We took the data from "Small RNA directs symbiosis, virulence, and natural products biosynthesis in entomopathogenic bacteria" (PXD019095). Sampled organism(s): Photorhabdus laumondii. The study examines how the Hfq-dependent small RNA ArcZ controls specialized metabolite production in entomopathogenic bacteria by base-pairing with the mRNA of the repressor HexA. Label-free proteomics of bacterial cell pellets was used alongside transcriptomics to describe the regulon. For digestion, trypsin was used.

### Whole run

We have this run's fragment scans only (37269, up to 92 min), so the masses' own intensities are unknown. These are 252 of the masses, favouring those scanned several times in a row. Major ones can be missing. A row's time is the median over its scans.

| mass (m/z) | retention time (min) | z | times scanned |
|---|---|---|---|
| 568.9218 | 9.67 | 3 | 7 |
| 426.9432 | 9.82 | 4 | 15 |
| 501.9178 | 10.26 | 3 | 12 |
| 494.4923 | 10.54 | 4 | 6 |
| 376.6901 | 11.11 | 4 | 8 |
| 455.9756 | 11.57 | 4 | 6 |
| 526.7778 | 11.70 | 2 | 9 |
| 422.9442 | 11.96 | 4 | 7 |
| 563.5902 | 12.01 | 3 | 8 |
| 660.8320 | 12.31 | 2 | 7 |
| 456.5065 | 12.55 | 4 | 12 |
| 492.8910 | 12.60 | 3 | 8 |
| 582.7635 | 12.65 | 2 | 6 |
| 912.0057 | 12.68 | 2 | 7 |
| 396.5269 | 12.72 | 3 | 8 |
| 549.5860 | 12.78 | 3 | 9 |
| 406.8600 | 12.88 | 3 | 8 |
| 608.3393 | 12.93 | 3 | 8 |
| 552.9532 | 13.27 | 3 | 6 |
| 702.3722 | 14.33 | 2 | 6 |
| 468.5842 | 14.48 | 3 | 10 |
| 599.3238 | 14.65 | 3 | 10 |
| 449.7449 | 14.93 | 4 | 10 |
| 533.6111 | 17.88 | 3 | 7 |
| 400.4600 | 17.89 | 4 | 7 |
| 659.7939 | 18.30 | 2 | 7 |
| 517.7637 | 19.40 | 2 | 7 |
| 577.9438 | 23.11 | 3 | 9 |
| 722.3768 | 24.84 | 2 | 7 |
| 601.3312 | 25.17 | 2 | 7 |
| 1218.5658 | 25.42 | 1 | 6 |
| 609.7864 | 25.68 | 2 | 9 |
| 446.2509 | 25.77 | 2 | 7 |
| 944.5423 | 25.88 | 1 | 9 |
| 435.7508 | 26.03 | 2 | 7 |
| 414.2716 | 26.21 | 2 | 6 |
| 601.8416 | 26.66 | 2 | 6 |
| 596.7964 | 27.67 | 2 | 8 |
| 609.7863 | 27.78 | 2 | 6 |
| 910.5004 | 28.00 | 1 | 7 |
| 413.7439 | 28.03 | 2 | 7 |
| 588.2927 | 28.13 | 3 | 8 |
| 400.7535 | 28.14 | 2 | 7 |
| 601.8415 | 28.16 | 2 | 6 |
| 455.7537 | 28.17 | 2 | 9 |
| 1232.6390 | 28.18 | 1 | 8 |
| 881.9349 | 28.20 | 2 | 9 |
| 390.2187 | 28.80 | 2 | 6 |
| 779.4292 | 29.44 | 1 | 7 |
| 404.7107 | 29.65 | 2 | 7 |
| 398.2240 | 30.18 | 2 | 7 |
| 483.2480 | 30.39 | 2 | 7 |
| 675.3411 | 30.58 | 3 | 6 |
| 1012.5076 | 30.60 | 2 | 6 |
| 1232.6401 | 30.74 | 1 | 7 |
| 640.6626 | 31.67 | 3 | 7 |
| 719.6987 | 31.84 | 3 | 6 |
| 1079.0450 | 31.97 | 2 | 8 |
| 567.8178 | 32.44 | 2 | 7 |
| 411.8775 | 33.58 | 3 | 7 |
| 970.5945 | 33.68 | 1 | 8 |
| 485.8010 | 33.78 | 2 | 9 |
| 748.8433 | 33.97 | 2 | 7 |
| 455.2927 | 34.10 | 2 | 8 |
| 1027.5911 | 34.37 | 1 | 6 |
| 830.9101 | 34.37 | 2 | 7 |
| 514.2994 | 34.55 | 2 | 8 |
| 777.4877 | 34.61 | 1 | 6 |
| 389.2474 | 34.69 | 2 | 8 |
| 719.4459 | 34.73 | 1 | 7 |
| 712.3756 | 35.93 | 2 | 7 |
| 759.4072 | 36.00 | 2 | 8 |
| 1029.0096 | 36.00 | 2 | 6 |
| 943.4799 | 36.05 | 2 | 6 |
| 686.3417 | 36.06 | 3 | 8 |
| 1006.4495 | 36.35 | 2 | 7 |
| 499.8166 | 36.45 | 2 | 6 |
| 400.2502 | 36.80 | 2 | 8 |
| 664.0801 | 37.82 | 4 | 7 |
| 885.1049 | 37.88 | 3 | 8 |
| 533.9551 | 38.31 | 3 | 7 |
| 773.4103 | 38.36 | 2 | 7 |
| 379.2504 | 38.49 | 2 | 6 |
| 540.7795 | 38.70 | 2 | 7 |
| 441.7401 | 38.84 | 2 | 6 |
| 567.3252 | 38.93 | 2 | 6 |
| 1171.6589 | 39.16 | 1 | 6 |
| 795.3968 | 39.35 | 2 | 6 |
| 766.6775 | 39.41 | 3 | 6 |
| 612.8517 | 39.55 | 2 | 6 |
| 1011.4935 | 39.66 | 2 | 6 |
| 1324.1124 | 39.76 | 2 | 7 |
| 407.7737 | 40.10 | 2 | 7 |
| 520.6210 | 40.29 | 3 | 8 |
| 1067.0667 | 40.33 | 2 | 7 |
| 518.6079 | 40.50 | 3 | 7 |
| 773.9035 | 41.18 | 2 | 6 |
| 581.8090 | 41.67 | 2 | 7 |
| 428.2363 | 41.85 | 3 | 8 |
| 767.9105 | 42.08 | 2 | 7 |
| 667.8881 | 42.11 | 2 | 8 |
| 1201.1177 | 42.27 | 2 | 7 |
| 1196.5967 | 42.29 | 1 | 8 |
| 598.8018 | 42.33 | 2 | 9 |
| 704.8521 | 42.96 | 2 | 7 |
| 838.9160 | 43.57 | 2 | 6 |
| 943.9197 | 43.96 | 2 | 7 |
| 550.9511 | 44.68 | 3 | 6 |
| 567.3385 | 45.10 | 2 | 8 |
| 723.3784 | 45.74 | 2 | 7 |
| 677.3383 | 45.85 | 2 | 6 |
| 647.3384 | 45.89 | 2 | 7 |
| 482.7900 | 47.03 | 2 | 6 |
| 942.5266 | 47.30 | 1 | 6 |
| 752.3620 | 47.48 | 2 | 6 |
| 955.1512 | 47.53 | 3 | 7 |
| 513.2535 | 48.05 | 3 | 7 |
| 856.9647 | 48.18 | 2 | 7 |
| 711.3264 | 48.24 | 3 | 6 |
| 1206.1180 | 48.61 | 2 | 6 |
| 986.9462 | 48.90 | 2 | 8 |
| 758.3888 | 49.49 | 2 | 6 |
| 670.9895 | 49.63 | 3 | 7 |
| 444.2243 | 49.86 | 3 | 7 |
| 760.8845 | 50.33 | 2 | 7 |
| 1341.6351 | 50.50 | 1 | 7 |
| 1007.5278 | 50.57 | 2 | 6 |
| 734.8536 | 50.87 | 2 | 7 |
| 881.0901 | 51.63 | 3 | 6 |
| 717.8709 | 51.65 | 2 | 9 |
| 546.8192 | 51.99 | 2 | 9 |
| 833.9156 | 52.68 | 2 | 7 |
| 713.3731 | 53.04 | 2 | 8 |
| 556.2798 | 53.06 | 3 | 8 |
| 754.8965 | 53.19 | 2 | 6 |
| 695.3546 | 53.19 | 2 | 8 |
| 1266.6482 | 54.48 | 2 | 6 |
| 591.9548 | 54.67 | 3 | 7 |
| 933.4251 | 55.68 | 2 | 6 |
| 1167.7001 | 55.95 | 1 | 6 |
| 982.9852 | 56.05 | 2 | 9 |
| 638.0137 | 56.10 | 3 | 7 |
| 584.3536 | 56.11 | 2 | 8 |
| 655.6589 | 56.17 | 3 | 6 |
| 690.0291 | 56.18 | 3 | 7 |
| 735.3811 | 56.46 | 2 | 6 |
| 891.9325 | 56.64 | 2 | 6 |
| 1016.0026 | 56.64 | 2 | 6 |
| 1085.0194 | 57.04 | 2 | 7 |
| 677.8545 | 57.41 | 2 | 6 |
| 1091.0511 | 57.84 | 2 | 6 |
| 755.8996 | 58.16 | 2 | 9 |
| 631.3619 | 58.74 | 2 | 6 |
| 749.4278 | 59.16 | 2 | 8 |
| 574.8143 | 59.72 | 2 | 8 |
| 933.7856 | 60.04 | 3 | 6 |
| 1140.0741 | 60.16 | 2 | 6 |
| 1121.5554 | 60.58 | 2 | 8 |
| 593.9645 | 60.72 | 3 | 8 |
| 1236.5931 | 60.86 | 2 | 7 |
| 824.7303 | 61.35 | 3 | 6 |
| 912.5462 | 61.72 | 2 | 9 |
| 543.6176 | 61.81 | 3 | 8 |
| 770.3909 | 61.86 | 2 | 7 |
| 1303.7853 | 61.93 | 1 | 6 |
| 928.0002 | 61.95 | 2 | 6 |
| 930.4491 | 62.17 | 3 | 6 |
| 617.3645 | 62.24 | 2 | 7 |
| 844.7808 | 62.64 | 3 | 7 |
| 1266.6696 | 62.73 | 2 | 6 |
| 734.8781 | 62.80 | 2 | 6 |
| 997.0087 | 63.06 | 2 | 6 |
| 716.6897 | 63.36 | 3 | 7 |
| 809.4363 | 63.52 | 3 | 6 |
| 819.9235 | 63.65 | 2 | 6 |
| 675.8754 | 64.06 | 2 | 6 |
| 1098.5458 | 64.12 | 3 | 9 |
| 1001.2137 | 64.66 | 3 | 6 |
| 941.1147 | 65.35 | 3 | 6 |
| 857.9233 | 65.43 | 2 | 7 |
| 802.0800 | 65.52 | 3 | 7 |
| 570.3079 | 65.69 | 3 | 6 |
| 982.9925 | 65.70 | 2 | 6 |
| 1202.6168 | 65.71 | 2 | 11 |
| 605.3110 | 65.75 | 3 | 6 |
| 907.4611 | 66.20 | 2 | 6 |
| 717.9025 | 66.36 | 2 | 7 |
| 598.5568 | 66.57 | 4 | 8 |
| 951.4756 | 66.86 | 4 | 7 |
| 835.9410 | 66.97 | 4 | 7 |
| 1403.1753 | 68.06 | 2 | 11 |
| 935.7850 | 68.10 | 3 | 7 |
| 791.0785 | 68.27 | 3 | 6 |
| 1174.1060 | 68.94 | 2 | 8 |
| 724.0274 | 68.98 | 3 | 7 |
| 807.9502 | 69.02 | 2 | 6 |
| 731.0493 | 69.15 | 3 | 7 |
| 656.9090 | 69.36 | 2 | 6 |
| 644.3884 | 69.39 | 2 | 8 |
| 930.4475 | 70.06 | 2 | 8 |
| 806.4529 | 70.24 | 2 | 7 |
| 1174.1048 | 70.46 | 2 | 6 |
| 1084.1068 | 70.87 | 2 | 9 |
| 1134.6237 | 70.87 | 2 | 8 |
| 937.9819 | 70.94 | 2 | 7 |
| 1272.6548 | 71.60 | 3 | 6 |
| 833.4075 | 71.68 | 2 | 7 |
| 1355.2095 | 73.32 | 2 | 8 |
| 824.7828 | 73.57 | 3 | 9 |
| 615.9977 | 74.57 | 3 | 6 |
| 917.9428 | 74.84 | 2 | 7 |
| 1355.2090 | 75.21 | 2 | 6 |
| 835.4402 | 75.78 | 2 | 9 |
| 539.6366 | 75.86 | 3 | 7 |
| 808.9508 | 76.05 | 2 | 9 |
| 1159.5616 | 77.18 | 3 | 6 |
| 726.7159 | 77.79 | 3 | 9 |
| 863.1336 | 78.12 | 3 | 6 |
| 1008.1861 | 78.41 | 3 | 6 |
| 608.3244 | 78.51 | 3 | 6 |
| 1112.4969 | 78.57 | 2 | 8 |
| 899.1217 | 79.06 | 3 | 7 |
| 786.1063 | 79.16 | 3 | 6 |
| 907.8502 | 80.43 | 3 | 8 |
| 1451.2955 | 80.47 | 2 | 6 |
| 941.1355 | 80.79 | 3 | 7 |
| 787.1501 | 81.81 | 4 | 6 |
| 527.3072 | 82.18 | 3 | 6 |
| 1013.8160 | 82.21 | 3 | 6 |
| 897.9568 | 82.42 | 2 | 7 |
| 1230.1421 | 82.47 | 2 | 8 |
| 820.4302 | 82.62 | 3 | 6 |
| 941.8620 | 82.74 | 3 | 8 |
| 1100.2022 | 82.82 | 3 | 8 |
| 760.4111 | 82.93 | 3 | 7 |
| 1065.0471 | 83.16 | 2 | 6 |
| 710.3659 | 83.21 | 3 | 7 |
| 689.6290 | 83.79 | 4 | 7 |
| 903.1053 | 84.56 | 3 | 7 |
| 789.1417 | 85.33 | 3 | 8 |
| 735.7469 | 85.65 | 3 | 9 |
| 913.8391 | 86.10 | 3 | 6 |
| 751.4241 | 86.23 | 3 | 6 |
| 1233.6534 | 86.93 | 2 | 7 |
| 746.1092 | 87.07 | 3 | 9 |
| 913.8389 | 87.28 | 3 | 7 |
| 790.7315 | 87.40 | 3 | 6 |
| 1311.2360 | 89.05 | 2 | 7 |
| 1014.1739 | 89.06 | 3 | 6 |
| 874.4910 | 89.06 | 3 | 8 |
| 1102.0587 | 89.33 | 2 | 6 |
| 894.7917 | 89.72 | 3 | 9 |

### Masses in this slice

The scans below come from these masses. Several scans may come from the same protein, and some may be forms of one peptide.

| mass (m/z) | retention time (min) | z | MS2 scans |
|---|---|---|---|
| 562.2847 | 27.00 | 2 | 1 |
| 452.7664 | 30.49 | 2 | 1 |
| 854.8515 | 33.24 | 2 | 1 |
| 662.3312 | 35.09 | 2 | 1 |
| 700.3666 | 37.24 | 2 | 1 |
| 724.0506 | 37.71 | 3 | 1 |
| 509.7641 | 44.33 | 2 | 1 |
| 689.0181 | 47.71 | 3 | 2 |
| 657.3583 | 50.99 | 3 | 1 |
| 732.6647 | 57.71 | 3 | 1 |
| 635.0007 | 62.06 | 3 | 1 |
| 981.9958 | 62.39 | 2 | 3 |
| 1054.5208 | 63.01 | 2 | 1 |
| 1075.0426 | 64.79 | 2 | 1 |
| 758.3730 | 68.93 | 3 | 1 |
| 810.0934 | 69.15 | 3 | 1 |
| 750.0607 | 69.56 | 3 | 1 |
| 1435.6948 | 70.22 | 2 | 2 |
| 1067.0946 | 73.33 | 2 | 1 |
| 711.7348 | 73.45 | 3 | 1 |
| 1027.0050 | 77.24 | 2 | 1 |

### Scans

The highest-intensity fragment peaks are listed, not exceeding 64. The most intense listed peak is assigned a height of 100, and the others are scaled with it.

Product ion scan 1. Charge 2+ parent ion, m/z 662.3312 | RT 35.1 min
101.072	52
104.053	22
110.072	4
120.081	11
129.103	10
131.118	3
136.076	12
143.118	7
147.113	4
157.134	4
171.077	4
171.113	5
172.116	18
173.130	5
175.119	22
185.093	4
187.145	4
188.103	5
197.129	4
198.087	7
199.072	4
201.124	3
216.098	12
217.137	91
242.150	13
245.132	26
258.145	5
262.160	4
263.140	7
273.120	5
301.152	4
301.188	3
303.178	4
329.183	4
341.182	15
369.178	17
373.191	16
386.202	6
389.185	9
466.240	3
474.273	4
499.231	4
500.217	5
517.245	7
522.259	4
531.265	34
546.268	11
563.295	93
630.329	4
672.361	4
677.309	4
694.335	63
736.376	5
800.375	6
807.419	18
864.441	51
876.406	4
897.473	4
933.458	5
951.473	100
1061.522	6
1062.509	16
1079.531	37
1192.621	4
ID: MLQSGIMPYQR 99%
Matched peaks: y1 175.119, y2 303.178, y3 466.240, y4 563.295, y5 694.335, y6 807.419, y7 864.441, y8 951.473, y9 1079.531, y10 1192.621, b2 245.132, b3 373.191, b5 517.245, b6 630.329, y4-NH3 546.268, y5-NH3 677.309, y8-H2O 933.458, y9-H2O 1061.522, y9-NH3 1062.509, y9-H2O++ 531.265, b5-H2O 499.231, b5-NH3 500.217, a2 217.137, int(GI-CO) 143.118, int(GI) 171.113, int(QS-CO) 188.103, int(QS-H2O) 198.087, int(QS) 216.098, int(LQ) 242.150, int(SGI) 258.145, int(QSG) 273.120, int(LQS) 329.183, int(LQSG) 386.202, int(PYQ) 389.185, immonium Q 101.072, immonium M 104.053, immonium Y 136.076

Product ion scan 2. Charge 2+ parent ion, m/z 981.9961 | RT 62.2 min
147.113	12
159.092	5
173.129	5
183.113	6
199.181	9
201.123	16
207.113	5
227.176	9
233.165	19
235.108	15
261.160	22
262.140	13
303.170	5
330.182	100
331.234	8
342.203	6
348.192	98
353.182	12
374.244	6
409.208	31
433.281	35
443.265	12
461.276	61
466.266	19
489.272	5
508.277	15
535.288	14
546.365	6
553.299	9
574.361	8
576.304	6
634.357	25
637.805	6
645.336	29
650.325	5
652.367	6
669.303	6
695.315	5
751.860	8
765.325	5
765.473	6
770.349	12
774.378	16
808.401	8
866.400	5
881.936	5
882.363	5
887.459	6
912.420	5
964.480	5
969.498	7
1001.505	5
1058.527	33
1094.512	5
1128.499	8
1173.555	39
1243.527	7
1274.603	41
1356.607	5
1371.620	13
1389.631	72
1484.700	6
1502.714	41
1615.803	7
ID: unassigned

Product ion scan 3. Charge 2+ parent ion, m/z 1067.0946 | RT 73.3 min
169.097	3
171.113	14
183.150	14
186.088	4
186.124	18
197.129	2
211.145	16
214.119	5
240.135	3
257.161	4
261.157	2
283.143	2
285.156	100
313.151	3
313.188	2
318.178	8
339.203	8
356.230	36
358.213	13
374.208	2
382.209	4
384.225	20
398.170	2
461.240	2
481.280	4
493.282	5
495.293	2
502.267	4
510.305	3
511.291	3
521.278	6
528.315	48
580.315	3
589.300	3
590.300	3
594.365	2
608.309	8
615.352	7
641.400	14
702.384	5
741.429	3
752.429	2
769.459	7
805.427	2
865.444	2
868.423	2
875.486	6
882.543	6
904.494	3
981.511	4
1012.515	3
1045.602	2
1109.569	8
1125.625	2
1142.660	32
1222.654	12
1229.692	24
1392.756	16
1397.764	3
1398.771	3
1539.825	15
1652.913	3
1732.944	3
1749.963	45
ID: VANVPIFYSPYLQLPIGNK 99%
Matched peaks: y2 261.157, y3 318.178, y5 528.315, y6 641.400, y7 769.459, y8 882.543, y9 1045.602, y10 1142.660, y11 1229.692, y11++ 615.352, y12 1392.756, y13 1539.825, y14 1652.913, y15 1749.963, y15++ 875.486, b2 171.113, b3 285.156, b4 384.225, b5 481.280, b6 594.365, b7 741.429, b8 904.494, y5-NH3 511.291, y7-NH3 752.429, y10-NH3 1125.625, y15-NH3 1732.944, a3 257.161, a4 356.230, int(PI-CO) 183.150, int(AN) 186.088, int(NV-CO) 186.124, int(VP) 197.129, int(PI) 211.145, int(NV) 214.119, int(QLP) 339.203, int(PIF) 358.213, int(PYL) 374.208, int(ANVP) 382.209, int(FYS) 398.170, int(SPYL) 461.240, int(PYLQ) 502.267, int(PIFY) 521.278, int(PIFYS) 608.309

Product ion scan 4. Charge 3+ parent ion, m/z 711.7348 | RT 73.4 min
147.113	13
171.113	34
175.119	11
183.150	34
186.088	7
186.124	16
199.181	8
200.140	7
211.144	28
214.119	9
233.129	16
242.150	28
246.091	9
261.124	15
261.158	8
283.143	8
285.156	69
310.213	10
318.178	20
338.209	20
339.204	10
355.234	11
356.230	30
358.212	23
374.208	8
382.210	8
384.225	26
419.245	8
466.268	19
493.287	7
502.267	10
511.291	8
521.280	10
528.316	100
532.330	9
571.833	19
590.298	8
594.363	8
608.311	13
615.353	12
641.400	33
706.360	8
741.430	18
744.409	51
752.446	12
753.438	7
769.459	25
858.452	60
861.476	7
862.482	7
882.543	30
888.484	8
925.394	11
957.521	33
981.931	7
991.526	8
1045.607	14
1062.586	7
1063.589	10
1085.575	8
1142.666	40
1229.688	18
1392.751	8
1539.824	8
Same neutral mass as scan 3, in a different charge state and at about the same time. Recurring here: that scan's y7, y8, y9, y10, y11, y11++, y12 and y13.
ID: VANVPIFYSPYLQLPIGNK 90%
Matched peaks: y1 147.113, y2 261.158, y3 318.178, y5 528.316, y6 641.400, y7 769.459, y8 882.543, y9 1045.607, y10 1142.666, y10++ 571.833, y11 1229.688, y11++ 615.353, y12 1392.751, y13 1539.824, b2 171.113, b3 285.156, b4 384.225, b6 594.363, b7 741.430, b9 991.526, y5-NH3 511.291, a4 356.230, int(PI-CO) 183.150, int(AN) 186.088, int(NV-CO) 186.124, int(PI) 211.144, int(NV) 214.119, int(PY-CO) 233.129, int(LQ) 242.150, int(PY) 261.124, int(VPI) 310.213, int(QLP) 339.204, int(LQL) 355.234, int(PIF) 358.212, int(PYL) 374.208, int(ANVP) 382.210, int(PYLQ) 502.267, int(PIFY) 521.280, int(PIFYS) 608.311

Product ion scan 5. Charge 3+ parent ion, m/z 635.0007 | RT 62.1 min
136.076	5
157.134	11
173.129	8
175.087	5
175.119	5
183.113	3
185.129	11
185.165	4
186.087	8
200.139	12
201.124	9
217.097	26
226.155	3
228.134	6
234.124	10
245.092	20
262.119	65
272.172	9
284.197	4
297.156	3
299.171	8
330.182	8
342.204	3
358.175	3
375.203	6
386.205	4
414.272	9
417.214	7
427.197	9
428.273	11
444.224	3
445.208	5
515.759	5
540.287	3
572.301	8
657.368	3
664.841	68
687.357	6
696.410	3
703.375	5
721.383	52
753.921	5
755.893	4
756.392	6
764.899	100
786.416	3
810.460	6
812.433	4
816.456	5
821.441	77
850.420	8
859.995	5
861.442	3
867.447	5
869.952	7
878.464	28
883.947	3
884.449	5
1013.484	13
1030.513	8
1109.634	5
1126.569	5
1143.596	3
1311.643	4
ID: FNLSLGQIYYFERPR 99%
Matched peaks: y1 175.119, y2 272.172, y3 428.273, y6 867.447, y7 1030.513, y7++ 515.759, y8 1143.596, y8++ 572.301, y10++ 664.841, y11++ 721.383, y12++ 764.899, y13++ 821.441, y14++ 878.464, b2 262.119, b3 375.203, y4-NH3 540.287, y5-NH3 687.357, y6-NH3 850.420, y7-NH3 1013.484, y8-NH3 1126.569, y10-NH3 1311.643, y12-H2O++ 755.893, y12-NH3++ 756.392, y13-H2O++ 812.433, y14-NH3++ 869.952, b2-NH3 245.092, b3-NH3 358.175, b4-H2O 444.224, b4-NH3 445.208, a2 234.124, int(LS-CO) 173.129, int(LS-H2O) 183.113, int(GQ) 186.087, int(NL-CO) 200.139, int(LS) 201.124, int(NL) 228.134, int(LGQ) 299.171, int(SLGQ) 386.205, immonium Y 136.076
Likely interfering peptide: ALVIDGPKPIIEGWPGLK, charge 3, m/z 635.04; its peaks: b2 185.129, b3 284.197, y4 414.272, y6 657.368, y7 786.416, y10 1109.634

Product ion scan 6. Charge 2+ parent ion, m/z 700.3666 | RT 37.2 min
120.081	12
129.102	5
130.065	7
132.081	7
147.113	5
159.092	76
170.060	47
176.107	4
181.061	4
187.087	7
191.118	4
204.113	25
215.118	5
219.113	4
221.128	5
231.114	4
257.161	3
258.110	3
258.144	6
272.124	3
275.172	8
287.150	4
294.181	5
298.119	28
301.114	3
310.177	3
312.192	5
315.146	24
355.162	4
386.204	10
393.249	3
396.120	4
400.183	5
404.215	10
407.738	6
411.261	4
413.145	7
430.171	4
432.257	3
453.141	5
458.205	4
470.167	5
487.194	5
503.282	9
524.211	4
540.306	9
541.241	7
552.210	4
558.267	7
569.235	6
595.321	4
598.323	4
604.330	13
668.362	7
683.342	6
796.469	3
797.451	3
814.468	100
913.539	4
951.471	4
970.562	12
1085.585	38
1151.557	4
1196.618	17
ID: WQDGVPLTVEQK 99%
Matched peaks: y1 147.113, y2 275.172, y3 404.215, y4 503.282, y5 604.330, y7 814.468, y7++ 407.738, y8 913.539, y9 970.562, y10 1085.585, b2 315.146, b3 430.171, b4 487.194, y1-H2O 129.102, y2-H2O 257.161, y2-NH3 258.144, y3-H2O 386.204, y11-NH3 1196.618, y11-H2O++ 598.323, b2-NH3 298.119, b3-NH3 413.145, b4-NH3 470.167, b5-NH3 569.235, a2 287.150, int(EQ) 258.110, int(DGV) 272.124, int(PLT-H2O) 294.181, int(QDG) 301.114, int(PLT) 312.192, int(QDGV) 400.183, int(VPLT) 411.261, int(PLTVE) 540.306, int(PLTVEQ) 668.362, immonium W 159.092

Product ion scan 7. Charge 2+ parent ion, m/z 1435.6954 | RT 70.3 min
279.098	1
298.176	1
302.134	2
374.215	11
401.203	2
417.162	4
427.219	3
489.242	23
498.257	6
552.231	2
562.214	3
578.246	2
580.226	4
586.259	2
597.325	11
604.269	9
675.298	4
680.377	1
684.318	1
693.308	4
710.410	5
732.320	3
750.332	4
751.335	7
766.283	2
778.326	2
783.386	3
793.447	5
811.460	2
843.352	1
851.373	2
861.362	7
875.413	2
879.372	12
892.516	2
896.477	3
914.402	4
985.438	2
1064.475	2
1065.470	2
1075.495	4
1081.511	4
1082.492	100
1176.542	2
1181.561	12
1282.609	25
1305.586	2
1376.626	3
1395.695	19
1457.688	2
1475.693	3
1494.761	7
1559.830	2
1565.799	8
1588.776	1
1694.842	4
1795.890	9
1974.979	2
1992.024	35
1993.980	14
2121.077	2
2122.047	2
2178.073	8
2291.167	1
ID: not identified
Some peaks fit a peptide that may have been co-isolated: TAEDYLGEPVTEAVITVPAYFNDAQR, charge 2, m/z 1435.20; its peaks: b3 302.134, y3 374.215, b4 417.162, y4 489.242, b5 580.226, b6 693.308, b7 750.332, b8 879.372, b10 1075.495, y9 1081.511, b11 1176.542, b12 1305.586, b13 1376.626, b14 1475.693, b15 1588.776

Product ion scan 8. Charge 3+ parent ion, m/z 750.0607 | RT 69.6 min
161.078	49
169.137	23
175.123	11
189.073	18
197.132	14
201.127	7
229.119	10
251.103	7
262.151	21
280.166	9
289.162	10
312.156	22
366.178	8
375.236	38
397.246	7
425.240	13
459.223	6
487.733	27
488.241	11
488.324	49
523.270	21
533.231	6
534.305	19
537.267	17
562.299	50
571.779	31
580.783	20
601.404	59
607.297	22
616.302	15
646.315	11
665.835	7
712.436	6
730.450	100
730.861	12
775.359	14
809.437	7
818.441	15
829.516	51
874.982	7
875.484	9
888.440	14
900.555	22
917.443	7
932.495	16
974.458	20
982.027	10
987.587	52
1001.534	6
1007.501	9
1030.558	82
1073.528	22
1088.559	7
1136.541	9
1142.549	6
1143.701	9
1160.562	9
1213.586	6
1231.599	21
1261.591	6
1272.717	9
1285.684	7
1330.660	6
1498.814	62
ID: GMPVDIHPEEGVSAVELILSR 99%
Matched peaks: y2 262.151, y3 375.236, y4 488.324, y5 601.404, y6 730.450, y7 829.516, y8 900.555, y9 987.587, y12 1272.717, y14 1498.814, y15++ 818.441, y16++ 874.982, y17++ 932.495, y18++ 982.027, y19++ 1030.558, b12 1261.591, y6-H2O 712.436, y15-H2O++ 809.437, int(PV-CO) 169.137, int(PV) 197.132, int(LS) 201.127, int(DI) 229.119, int(PVD) 312.156, int(DIH) 366.178, int(PVDI) 425.240, int(PVDIH) 562.299, y16++ iso1 875.484
Likely interfering peptide: IFTEDGVSIPVTVIEIEDNR, charge 3, m/z 749.39; its peaks: y1 175.123, y2 289.162, y4 533.231, y5 646.315, y6 775.359, y7 888.440, y9 1088.559

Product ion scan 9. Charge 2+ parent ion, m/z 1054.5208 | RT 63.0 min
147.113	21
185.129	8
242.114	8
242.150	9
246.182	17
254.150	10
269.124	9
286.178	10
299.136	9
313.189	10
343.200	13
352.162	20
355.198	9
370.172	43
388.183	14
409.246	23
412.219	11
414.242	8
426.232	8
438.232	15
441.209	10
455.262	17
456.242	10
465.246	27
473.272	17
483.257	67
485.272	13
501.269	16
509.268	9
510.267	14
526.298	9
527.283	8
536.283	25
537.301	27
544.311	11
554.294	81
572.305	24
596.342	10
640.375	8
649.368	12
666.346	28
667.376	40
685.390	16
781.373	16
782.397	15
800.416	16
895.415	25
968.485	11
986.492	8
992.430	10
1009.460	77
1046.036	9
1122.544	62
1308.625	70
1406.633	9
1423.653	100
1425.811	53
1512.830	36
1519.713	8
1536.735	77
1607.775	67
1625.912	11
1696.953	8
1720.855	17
ID: AGTGTLALDWLNNDEQYVK 99%
Matched peaks: y1 147.113, y2 246.182, y3 409.246, y4 537.301, y5 666.346, y6 781.373, y7 895.415, y8 1009.460, y9 1122.544, y10 1308.625, y11 1423.653, y12 1536.735, y13 1607.775, y14 1720.855, b5 388.183, b6 501.269, b7 572.305, b8 685.390, b9 800.416, b10 986.492, y8-NH3 992.430, y11-NH3 1406.633, y12-NH3 1519.713, b4-H2O 269.124, b5-H2O 370.172, b6-H2O 483.257, b7-H2O 554.294, b8-H2O 667.376, b10-H2O 968.485, a6 473.272, a7 544.311, int(LA) 185.129, int(TLA) 286.178, int(GTLA) 343.200

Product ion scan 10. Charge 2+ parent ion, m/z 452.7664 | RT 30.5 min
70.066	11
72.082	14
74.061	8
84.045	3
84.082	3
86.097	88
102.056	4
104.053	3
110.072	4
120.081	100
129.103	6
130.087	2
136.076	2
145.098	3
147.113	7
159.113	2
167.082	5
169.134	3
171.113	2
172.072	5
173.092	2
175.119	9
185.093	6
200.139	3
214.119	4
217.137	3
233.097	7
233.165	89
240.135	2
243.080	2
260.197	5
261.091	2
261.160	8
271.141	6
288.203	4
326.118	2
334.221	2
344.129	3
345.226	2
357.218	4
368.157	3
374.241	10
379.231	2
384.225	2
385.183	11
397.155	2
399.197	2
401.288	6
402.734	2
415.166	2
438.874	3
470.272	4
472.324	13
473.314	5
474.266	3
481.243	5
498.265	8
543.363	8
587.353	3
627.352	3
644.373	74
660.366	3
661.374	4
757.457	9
ID: FIGNVNIK 99%
Matched peaks: y1 147.113, y2 260.197, y3 374.241, y4 473.314, y5 587.353, y6 644.373, y7 757.457, y7++ 379.231, b2 261.160, y1-H2O 129.103, y1-NH3 130.087, y6-NH3 627.352, a2 233.165, int(IG) 171.113, int(GN) 172.072, int(NV) 214.119, int(GNV) 271.141, int(IGNV) 384.225, int(GNVN) 385.183, immonium V 72.082, immonium K-NH3 84.082, immonium L/I 86.097, immonium F 120.081

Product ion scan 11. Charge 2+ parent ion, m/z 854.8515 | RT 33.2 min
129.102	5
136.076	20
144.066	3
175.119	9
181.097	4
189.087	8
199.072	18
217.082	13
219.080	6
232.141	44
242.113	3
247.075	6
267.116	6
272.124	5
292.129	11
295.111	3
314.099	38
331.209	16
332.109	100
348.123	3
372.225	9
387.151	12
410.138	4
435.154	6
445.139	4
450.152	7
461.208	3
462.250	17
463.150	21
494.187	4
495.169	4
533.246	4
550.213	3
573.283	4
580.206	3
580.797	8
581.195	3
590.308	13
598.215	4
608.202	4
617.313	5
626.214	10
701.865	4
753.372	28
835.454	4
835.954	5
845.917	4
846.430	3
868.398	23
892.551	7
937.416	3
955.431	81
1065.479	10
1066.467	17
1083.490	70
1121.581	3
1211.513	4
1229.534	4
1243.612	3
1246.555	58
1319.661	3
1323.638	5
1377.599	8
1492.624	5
ID: DTDMYQSDYQMVGR 99%
Matched peaks: y1 175.119, y2 232.141, y3 331.209, y4 462.250, y5 590.308, y6 753.372, y7 868.398, y8 955.431, y9 1083.490, y10 1246.555, y11 1377.599, y12 1492.624, b2 217.082, b3 332.109, b4 463.150, b5 626.214, y5-NH3 573.283, y8-H2O 937.416, y9-H2O 1065.479, y9-NH3 1066.467, y9-H2O++ 533.246, y10-NH3 1229.534, b2-H2O 199.072, b3-H2O 314.099, b4-H2O 445.139, b5-H2O 608.202, a2 189.087, a4 435.154, a5 598.215, int(DM-CO) 219.080, int(DM) 247.075, int(MY-CO) 267.116, int(YQ) 292.129, int(MY) 295.111, int(TDM) 348.123, int(DMY) 410.138, int(YQSD) 494.187, immonium Y 136.076

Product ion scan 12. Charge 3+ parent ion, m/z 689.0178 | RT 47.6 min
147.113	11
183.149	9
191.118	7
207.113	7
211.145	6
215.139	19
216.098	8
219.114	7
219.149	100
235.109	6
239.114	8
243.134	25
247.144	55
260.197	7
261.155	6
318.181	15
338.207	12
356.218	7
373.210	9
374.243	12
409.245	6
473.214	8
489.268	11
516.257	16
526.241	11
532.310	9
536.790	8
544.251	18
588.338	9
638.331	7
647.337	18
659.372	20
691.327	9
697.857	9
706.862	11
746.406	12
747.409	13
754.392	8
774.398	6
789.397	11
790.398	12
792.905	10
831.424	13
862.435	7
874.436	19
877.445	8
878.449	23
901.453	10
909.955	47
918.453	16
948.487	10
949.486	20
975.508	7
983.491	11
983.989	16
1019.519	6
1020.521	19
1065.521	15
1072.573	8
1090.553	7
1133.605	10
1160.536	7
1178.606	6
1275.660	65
ID: unknown

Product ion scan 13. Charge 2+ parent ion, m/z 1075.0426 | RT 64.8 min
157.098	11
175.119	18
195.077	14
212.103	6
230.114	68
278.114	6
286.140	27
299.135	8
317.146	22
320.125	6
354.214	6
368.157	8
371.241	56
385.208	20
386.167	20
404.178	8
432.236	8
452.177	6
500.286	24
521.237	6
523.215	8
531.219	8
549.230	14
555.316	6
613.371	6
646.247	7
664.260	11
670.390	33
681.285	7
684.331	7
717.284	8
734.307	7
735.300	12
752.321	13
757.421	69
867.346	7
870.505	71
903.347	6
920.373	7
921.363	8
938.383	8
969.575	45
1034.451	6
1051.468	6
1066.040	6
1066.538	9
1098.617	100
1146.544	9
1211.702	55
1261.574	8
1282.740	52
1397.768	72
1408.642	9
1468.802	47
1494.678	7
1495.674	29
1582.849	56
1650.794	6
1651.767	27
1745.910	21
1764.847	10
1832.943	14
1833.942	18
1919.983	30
ID: TQSSYNADAIEVLSGLEPVR 99%
Matched peaks: y1 175.119, y3 371.241, y4 500.286, y5 613.371, y6 670.390, y7 757.421, y8 870.505, y9 969.575, y10 1098.617, y11 1211.702, y12 1282.740, y13 1397.768, y14 1468.802, y15 1582.849, y16 1745.910, y17 1832.943, y18 1919.983, b2 230.114, b3 317.146, b4 404.178, b6 681.285, b7 752.321, b8 867.346, b9 938.383, b10 1051.468, y3-NH3 354.214, b2-H2O 212.103, b3-H2O 299.135, b4-H2O 386.167, b5-H2O 549.230, b6-NH3 664.260, b7-H2O 734.307, b7-NH3 735.300, b9-H2O 920.373, b9-NH3 921.363, b10-NH3 1034.451, b12-H2O 1261.574, precursor-H2O++ 1066.040, precursor-NH3++ 1066.538, int(YN) 278.114, int(SSYN) 452.177, y17 iso1 1833.942
Likely interfering peptide: GVEVIGVSFDSEFVHNAWR, charge 2, m/z 1074.53; its peaks: b2 157.098, b3 286.140, b4 385.208, y3 432.236, b6 555.316, y12 1494.678

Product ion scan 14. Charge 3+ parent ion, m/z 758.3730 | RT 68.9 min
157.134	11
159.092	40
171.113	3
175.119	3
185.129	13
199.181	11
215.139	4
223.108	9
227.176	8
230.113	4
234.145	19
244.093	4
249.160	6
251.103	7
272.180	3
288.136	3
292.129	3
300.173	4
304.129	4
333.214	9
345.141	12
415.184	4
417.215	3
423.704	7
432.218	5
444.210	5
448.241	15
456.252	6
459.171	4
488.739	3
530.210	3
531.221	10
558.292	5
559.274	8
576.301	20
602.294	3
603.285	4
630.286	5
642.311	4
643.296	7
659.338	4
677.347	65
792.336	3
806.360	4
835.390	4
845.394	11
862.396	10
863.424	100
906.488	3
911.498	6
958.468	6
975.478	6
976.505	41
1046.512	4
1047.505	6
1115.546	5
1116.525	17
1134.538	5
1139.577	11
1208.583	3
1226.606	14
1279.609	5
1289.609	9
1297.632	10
ID: LANDVEYGLASYLWTQDVSK via the M+1 peak 90%
Matched peaks: y2 234.145, y3 333.214, y4 448.241, y5 576.301, y6 677.347, y7 863.424, y7++ 432.218, y8 976.505, y9 1139.577, y10 1226.606, b2 185.129, b6 642.311, b8 862.396, b9 975.478, b10 1046.512, y5-H2O 558.292, y5-NH3 559.274, y6-H2O 659.338, y7-NH3++ 423.704, b11-H2O 1115.546, b11-NH3 1116.525, a2 157.134, int(GL) 171.113, int(SY-CO) 223.108, int(TQ) 230.113, int(QD) 244.093, int(SY) 251.103, int(LW-CO) 272.180, int(WT) 288.136, int(LW) 300.173, int(TQD) 345.141, int(TQDV) 444.210, int(WTQD) 531.221, immonium W 159.092, b10 iso1 1047.505

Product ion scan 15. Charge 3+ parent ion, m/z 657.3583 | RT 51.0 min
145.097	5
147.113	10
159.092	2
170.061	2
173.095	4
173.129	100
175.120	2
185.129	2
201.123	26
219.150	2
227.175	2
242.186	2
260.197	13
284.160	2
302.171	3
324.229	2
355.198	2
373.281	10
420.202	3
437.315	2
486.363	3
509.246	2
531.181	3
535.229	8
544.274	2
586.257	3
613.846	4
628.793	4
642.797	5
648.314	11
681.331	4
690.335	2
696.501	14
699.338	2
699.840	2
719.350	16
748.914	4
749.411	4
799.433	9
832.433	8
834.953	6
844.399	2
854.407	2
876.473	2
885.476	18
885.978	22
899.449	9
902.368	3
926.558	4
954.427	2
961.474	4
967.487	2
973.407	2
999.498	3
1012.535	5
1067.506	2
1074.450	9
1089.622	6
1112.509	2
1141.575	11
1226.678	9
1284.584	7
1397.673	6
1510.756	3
ID: TVTATGNVHYDDPLIILK 99%
Matched peaks: y1 147.113, y2 260.197, y3 373.281, y4 486.363, y6 696.501, y8 926.558, y9 1089.622, y10 1226.678, y10++ 613.846, y13++ 748.914, y14++ 799.433, y15++ 834.953, y16++ 885.476, b2 201.123, b3 302.171, y2-H2O 242.186, y16-H2O++ 876.473, b3-H2O 284.160, b4-H2O 355.198, a2 173.129, int(TA-CO) 145.097, int(TA) 173.095, int(LI) 227.175, int(PLI) 324.229, int(PLII) 437.315, int(HYDD) 531.181, y13++ iso1 749.411, y16++ iso1 885.978

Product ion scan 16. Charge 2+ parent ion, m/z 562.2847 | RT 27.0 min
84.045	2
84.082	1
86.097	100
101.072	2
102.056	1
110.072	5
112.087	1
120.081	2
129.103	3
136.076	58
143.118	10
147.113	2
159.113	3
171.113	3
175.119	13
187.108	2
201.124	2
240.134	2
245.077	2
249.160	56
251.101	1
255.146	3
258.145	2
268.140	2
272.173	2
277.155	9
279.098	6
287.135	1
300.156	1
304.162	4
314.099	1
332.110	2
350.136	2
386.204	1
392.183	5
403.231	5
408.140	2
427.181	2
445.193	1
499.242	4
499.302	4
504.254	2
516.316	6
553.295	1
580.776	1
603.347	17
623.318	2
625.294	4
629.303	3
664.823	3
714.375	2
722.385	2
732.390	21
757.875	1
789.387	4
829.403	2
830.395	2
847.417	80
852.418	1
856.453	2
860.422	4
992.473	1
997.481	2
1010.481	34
ID: IYDESLVER 99%
Matched peaks: y1 175.119, y2 304.162, y3 403.231, y4 516.316, y5 603.347, y6 732.390, y7 847.417, y8 1010.481, b2 277.155, b3 392.183, y2-NH3 287.135, y3-NH3 386.204, y6-H2O 714.375, y7-H2O 829.403, y7-NH3 830.395, y8-H2O 992.473, a2 249.160, int(SL) 201.124, int(DE) 245.077, int(YD-CO) 251.101, int(YD) 279.098, int(DES-H2O) 314.099, int(DES) 332.110, int(YDE) 408.140, int(DESL) 445.193, immonium E-H2O 84.045, immonium L/I 86.097, immonium E 102.056, immonium R-NH3 112.087, immonium Y 136.076

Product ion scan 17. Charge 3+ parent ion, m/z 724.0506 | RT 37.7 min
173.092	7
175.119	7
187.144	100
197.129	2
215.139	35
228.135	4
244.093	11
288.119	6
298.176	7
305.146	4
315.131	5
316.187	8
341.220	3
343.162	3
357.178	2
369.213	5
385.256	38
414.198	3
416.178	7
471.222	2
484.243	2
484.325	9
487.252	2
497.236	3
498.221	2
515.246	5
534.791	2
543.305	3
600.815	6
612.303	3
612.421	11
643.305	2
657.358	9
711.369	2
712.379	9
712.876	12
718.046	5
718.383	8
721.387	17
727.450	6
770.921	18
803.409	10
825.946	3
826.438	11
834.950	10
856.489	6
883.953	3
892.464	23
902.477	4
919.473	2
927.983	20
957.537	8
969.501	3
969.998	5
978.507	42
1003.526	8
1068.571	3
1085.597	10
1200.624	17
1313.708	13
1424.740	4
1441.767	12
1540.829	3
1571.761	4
ID: TLTADQVQLDQTEDKVPLR 99%
Matched peaks: y1 175.119, y3 385.256, y4 484.325, y5 612.421, y6 727.450, y7 856.489, y8 957.537, y9 1085.597, y9++ 543.305, y10 1200.624, y10++ 600.815, y11 1313.708, y11++ 657.358, y12 1441.767, y12++ 721.387, y13 1540.829, y13++ 770.921, y14++ 834.950, y15++ 892.464, y16++ 927.983, y17++ 978.507, b2 215.139, b3 316.187, y9-NH3 1068.571, y9-NH3++ 534.791, y12-NH3 1424.740, y12-NH3++ 712.876, y14-H2O++ 825.946, y14-NH3++ 826.438, y15-NH3++ 883.953, y16-NH3++ 919.473, y17-H2O++ 969.501, y17-NH3++ 969.998, b2-H2O 197.129, b3-H2O 298.176, b4-H2O 369.213, b5-H2O 484.243, b6-H2O 612.303, b7-H2O 711.369, a2 187.144, precursor-H2O+++ 718.046, precursor-NH3+++ 718.383, int(TA) 173.092, int(QV) 228.135, int(DQ) 244.093, int(TAD) 288.119, int(ADQ) 315.131, int(VQL) 341.220, int(DQV) 343.162, int(QLD) 357.178, int(ADQV) 414.198, int(TADQ) 416.178, int(DQVQ) 471.222

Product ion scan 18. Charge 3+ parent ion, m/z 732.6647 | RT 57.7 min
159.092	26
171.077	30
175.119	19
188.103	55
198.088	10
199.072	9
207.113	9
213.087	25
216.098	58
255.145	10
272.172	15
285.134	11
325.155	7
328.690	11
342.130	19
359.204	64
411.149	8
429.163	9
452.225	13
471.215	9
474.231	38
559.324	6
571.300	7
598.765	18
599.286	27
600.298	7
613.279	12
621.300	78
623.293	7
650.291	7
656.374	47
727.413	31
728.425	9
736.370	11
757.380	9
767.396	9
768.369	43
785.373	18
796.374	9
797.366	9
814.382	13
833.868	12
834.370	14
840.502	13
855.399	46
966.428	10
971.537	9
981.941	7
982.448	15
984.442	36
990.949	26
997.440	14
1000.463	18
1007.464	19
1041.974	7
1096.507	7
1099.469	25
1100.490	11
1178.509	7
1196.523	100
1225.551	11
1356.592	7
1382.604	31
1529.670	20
ID: NTGTGVHFWPDESFFDSPR 99%
Matched peaks: y1 175.119, y2 272.172, y3 359.204, y4 474.231, y5 621.300, y6 768.369, y7 855.399, y8 984.442, y9 1099.469, y10 1196.523, y10++ 598.765, y11 1382.604, y12 1529.670, y13++ 833.868, y17++ 990.949, b2 216.098, b8 814.382, b9 1000.463, y2-NH3 255.145, y8-H2O 966.428, y10-H2O 1178.509, y17-H2O++ 981.941, b2-H2O 198.088, b2-NH3 199.072, b7-NH3 650.291, b7-H2O++ 325.155, b8-H2O 796.374, b9-H2O 982.448, a2 188.103, int(PD) 213.087, int(HF) 285.134, int(PDE) 342.130, int(PDES) 429.163, int(HFW) 471.215, immonium W 159.092, y13++ iso1 834.370, y9 iso1 1100.490
Likely interfering peptide: GPVEHDGFSAVEMIAPGVIDR, charge 3, m/z 732.70; its peaks: y5 559.324, y6 656.374, y7 727.413, y8 840.502, y9 971.537, b10 997.440, b11 1096.507, b12 1225.551, b13 1356.592

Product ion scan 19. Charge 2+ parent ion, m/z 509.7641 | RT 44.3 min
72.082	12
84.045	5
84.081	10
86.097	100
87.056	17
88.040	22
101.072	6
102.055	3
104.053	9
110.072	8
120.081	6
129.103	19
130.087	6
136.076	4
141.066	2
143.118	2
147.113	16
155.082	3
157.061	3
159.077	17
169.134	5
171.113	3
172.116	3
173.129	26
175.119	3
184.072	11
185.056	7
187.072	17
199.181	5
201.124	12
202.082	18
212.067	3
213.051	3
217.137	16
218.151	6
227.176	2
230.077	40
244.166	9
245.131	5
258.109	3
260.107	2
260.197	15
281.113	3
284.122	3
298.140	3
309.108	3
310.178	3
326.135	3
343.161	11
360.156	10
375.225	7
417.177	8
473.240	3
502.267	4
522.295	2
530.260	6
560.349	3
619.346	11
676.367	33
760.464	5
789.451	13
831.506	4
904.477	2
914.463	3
ID: NDLGPFDLK 99%
Matched peaks: y1 147.113, y2 260.197, y3 375.225, y4 522.295, y5 619.346, y5++ 310.178, y6 676.367, y7 789.451, y8 904.477, b2 230.077, b3 343.161, y1-H2O 129.103, y1-NH3 130.087, b2-H2O 212.067, b2-NH3 213.051, b3-NH3 326.135, a1 87.056, a2 202.082, int(LG-CO) 143.118, int(GP) 155.082, int(LG) 171.113, int(PF-CO) 217.137, int(PF) 245.131, int(PFD) 360.156, int(GPFD) 417.177, int(PFDL) 473.240, immonium K-NH3 84.081, immonium L/I 86.097, immonium D 88.040, immonium F 120.081

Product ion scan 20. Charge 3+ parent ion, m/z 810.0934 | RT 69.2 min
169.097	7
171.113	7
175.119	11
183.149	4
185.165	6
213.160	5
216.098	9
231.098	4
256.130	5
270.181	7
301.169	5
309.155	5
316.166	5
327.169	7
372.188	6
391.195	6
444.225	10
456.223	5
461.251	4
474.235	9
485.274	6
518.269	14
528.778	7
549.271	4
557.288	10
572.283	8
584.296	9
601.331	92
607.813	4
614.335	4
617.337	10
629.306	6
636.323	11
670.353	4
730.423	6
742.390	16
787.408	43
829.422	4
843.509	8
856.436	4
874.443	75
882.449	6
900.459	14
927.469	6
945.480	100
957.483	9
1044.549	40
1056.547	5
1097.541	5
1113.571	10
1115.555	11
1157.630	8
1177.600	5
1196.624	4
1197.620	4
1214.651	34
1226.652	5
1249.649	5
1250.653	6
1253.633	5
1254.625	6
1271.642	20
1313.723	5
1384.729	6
ID: SAPAFQQGISQVGLVASWPLSER 99%
Matched peaks: y1 175.119, y3 391.195, y5 601.331, y5++ 301.169, y6 787.408, y7 874.443, y8 945.480, y9 1044.549, y10 1157.630, y12 1313.723, b3 256.130, b4 327.169, b5 474.235, b9 900.459, b11 1115.555, b13 1271.642, b14 1384.729, y7-H2O 856.436, y8-H2O 927.469, b4-H2O 309.155, b5-H2O 456.223, b9-H2O 882.449, b11-H2O 1097.541, b13-H2O 1253.633, precursor++ 1214.651, int(AP) 169.097, int(GI) 171.113, int(LV-CO) 185.165, int(LV) 213.160, int(SQ) 216.098, int(VGL) 270.181, int(PAF) 316.166, int(SQVG) 372.188, int(PAFQ) 444.225, int(PAFQQ) 572.283, int(PAFQQG) 629.306, b13-H2O iso1 1254.625

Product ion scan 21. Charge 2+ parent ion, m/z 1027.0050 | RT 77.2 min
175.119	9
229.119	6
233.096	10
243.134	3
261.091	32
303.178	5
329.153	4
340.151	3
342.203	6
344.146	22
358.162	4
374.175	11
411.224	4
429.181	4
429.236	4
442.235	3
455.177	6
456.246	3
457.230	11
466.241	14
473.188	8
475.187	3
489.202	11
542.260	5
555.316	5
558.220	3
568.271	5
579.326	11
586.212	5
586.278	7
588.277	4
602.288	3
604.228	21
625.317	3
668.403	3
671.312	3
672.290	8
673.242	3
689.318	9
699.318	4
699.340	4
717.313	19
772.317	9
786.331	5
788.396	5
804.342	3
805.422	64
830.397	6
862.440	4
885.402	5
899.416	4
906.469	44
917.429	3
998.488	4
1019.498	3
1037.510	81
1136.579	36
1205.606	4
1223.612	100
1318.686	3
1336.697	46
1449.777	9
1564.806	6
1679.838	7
ID: MELDDLLSVMTPEIYQR 99%
Matched peaks: y1 175.119, y2 303.178, y3 466.241, y4 579.326, y6 805.422, y7 906.469, y8 1037.510, y9 1136.579, y10 1223.612, y11 1336.697, y12 1449.777, y13 1564.806, y14 1679.838, b2 261.091, b3 374.175, b4 489.202, b5 604.228, b6 717.313, b7 830.397, b8 917.429, y6-NH3 788.396, y8-H2O 1019.498, y10-H2O 1205.606, y11-H2O 1318.686, b8-H2O 899.416, b9-H2O 998.488, a2 233.096, a6 689.318, int(LD) 229.119, int(EL) 243.134, int(ELD-H2O) 340.151, int(DLL) 342.203, int(LDD) 344.146, int(ELD) 358.162, int(DLLS) 429.236, int(LDDL) 457.230, int(ELDD) 473.188

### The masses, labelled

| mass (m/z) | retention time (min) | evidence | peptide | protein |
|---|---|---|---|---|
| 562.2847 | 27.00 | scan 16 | IYDESLVER | lptD |
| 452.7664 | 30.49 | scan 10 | FIGNVNIK | lptD |
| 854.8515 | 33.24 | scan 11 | DTDMYQSDYQMVGR | lptD |
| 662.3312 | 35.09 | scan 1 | MLQSGIMPYQR | lptD |
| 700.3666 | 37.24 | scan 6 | WQDGVPLTVEQK | DUF1315 family protein (A0A6L9JIJ4) |
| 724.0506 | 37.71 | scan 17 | TLTADQVQLDQTEDKVPLR | lptD |
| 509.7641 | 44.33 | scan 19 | NDLGPFDLK | lptD |
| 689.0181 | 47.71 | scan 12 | unknown | - |
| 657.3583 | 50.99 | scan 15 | TVTATGNVHYDDPLIILK | lptD |
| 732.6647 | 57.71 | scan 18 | NTGTGVHFWPDESFFDSPR | parE |
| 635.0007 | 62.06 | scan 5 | FNLSLGQIYYFERPR | lptD |
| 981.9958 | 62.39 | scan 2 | unknown | - |
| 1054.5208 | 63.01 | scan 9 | AGTGTLALDWLNNDEQYVK | lptD |
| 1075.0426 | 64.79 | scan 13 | TQSSYNADAIEVLSGLEPVR | parE |
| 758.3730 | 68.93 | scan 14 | LANDVEYGLASYLWTQDVSK via the M+1 peak | hpaE |
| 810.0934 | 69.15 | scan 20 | SAPAFQQGISQVGLVASWPLSER | lptD |
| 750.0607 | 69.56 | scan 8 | GMPVDIHPEEGVSAVELILSR | parE |
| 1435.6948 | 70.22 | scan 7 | unknown | - |
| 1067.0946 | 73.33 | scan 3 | VANVPIFYSPYLQLPIGNK | lptD |
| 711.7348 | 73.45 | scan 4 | VANVPIFYSPYLQLPIGNK | lptD |
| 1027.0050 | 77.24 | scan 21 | MELDDLLSVMTPEIYQR | DUF1315 family protein (A0A6L9JIJ4) |

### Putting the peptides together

- Scans 1, 3, 4, 5, 9, 10, 11, 15, 16, 17, 19 and 20: 11 peptides of LPS-assembly protein LptD (lptD, Q7N8V4). These scans cover residues 68-75, 80-116, 128-141, 201-219, 277-295, 402-410, 563-586, 666-688 and 762-772 of its 774 residues.
- Scans 6 and 21: 2 peptides of DUF1315 family protein (GPY51_02320, A0A6L9JIJ4). These scans cover residues 1-17 and 27-38 of its 89 residues.
- Scans 8, 13 and 18: 3 peptides of DNA topoisomerase 4 subunit B (parE, A0A6L9JRN0). These scans cover residues 2-21, 74-94 and 161-179 of its 631 residues.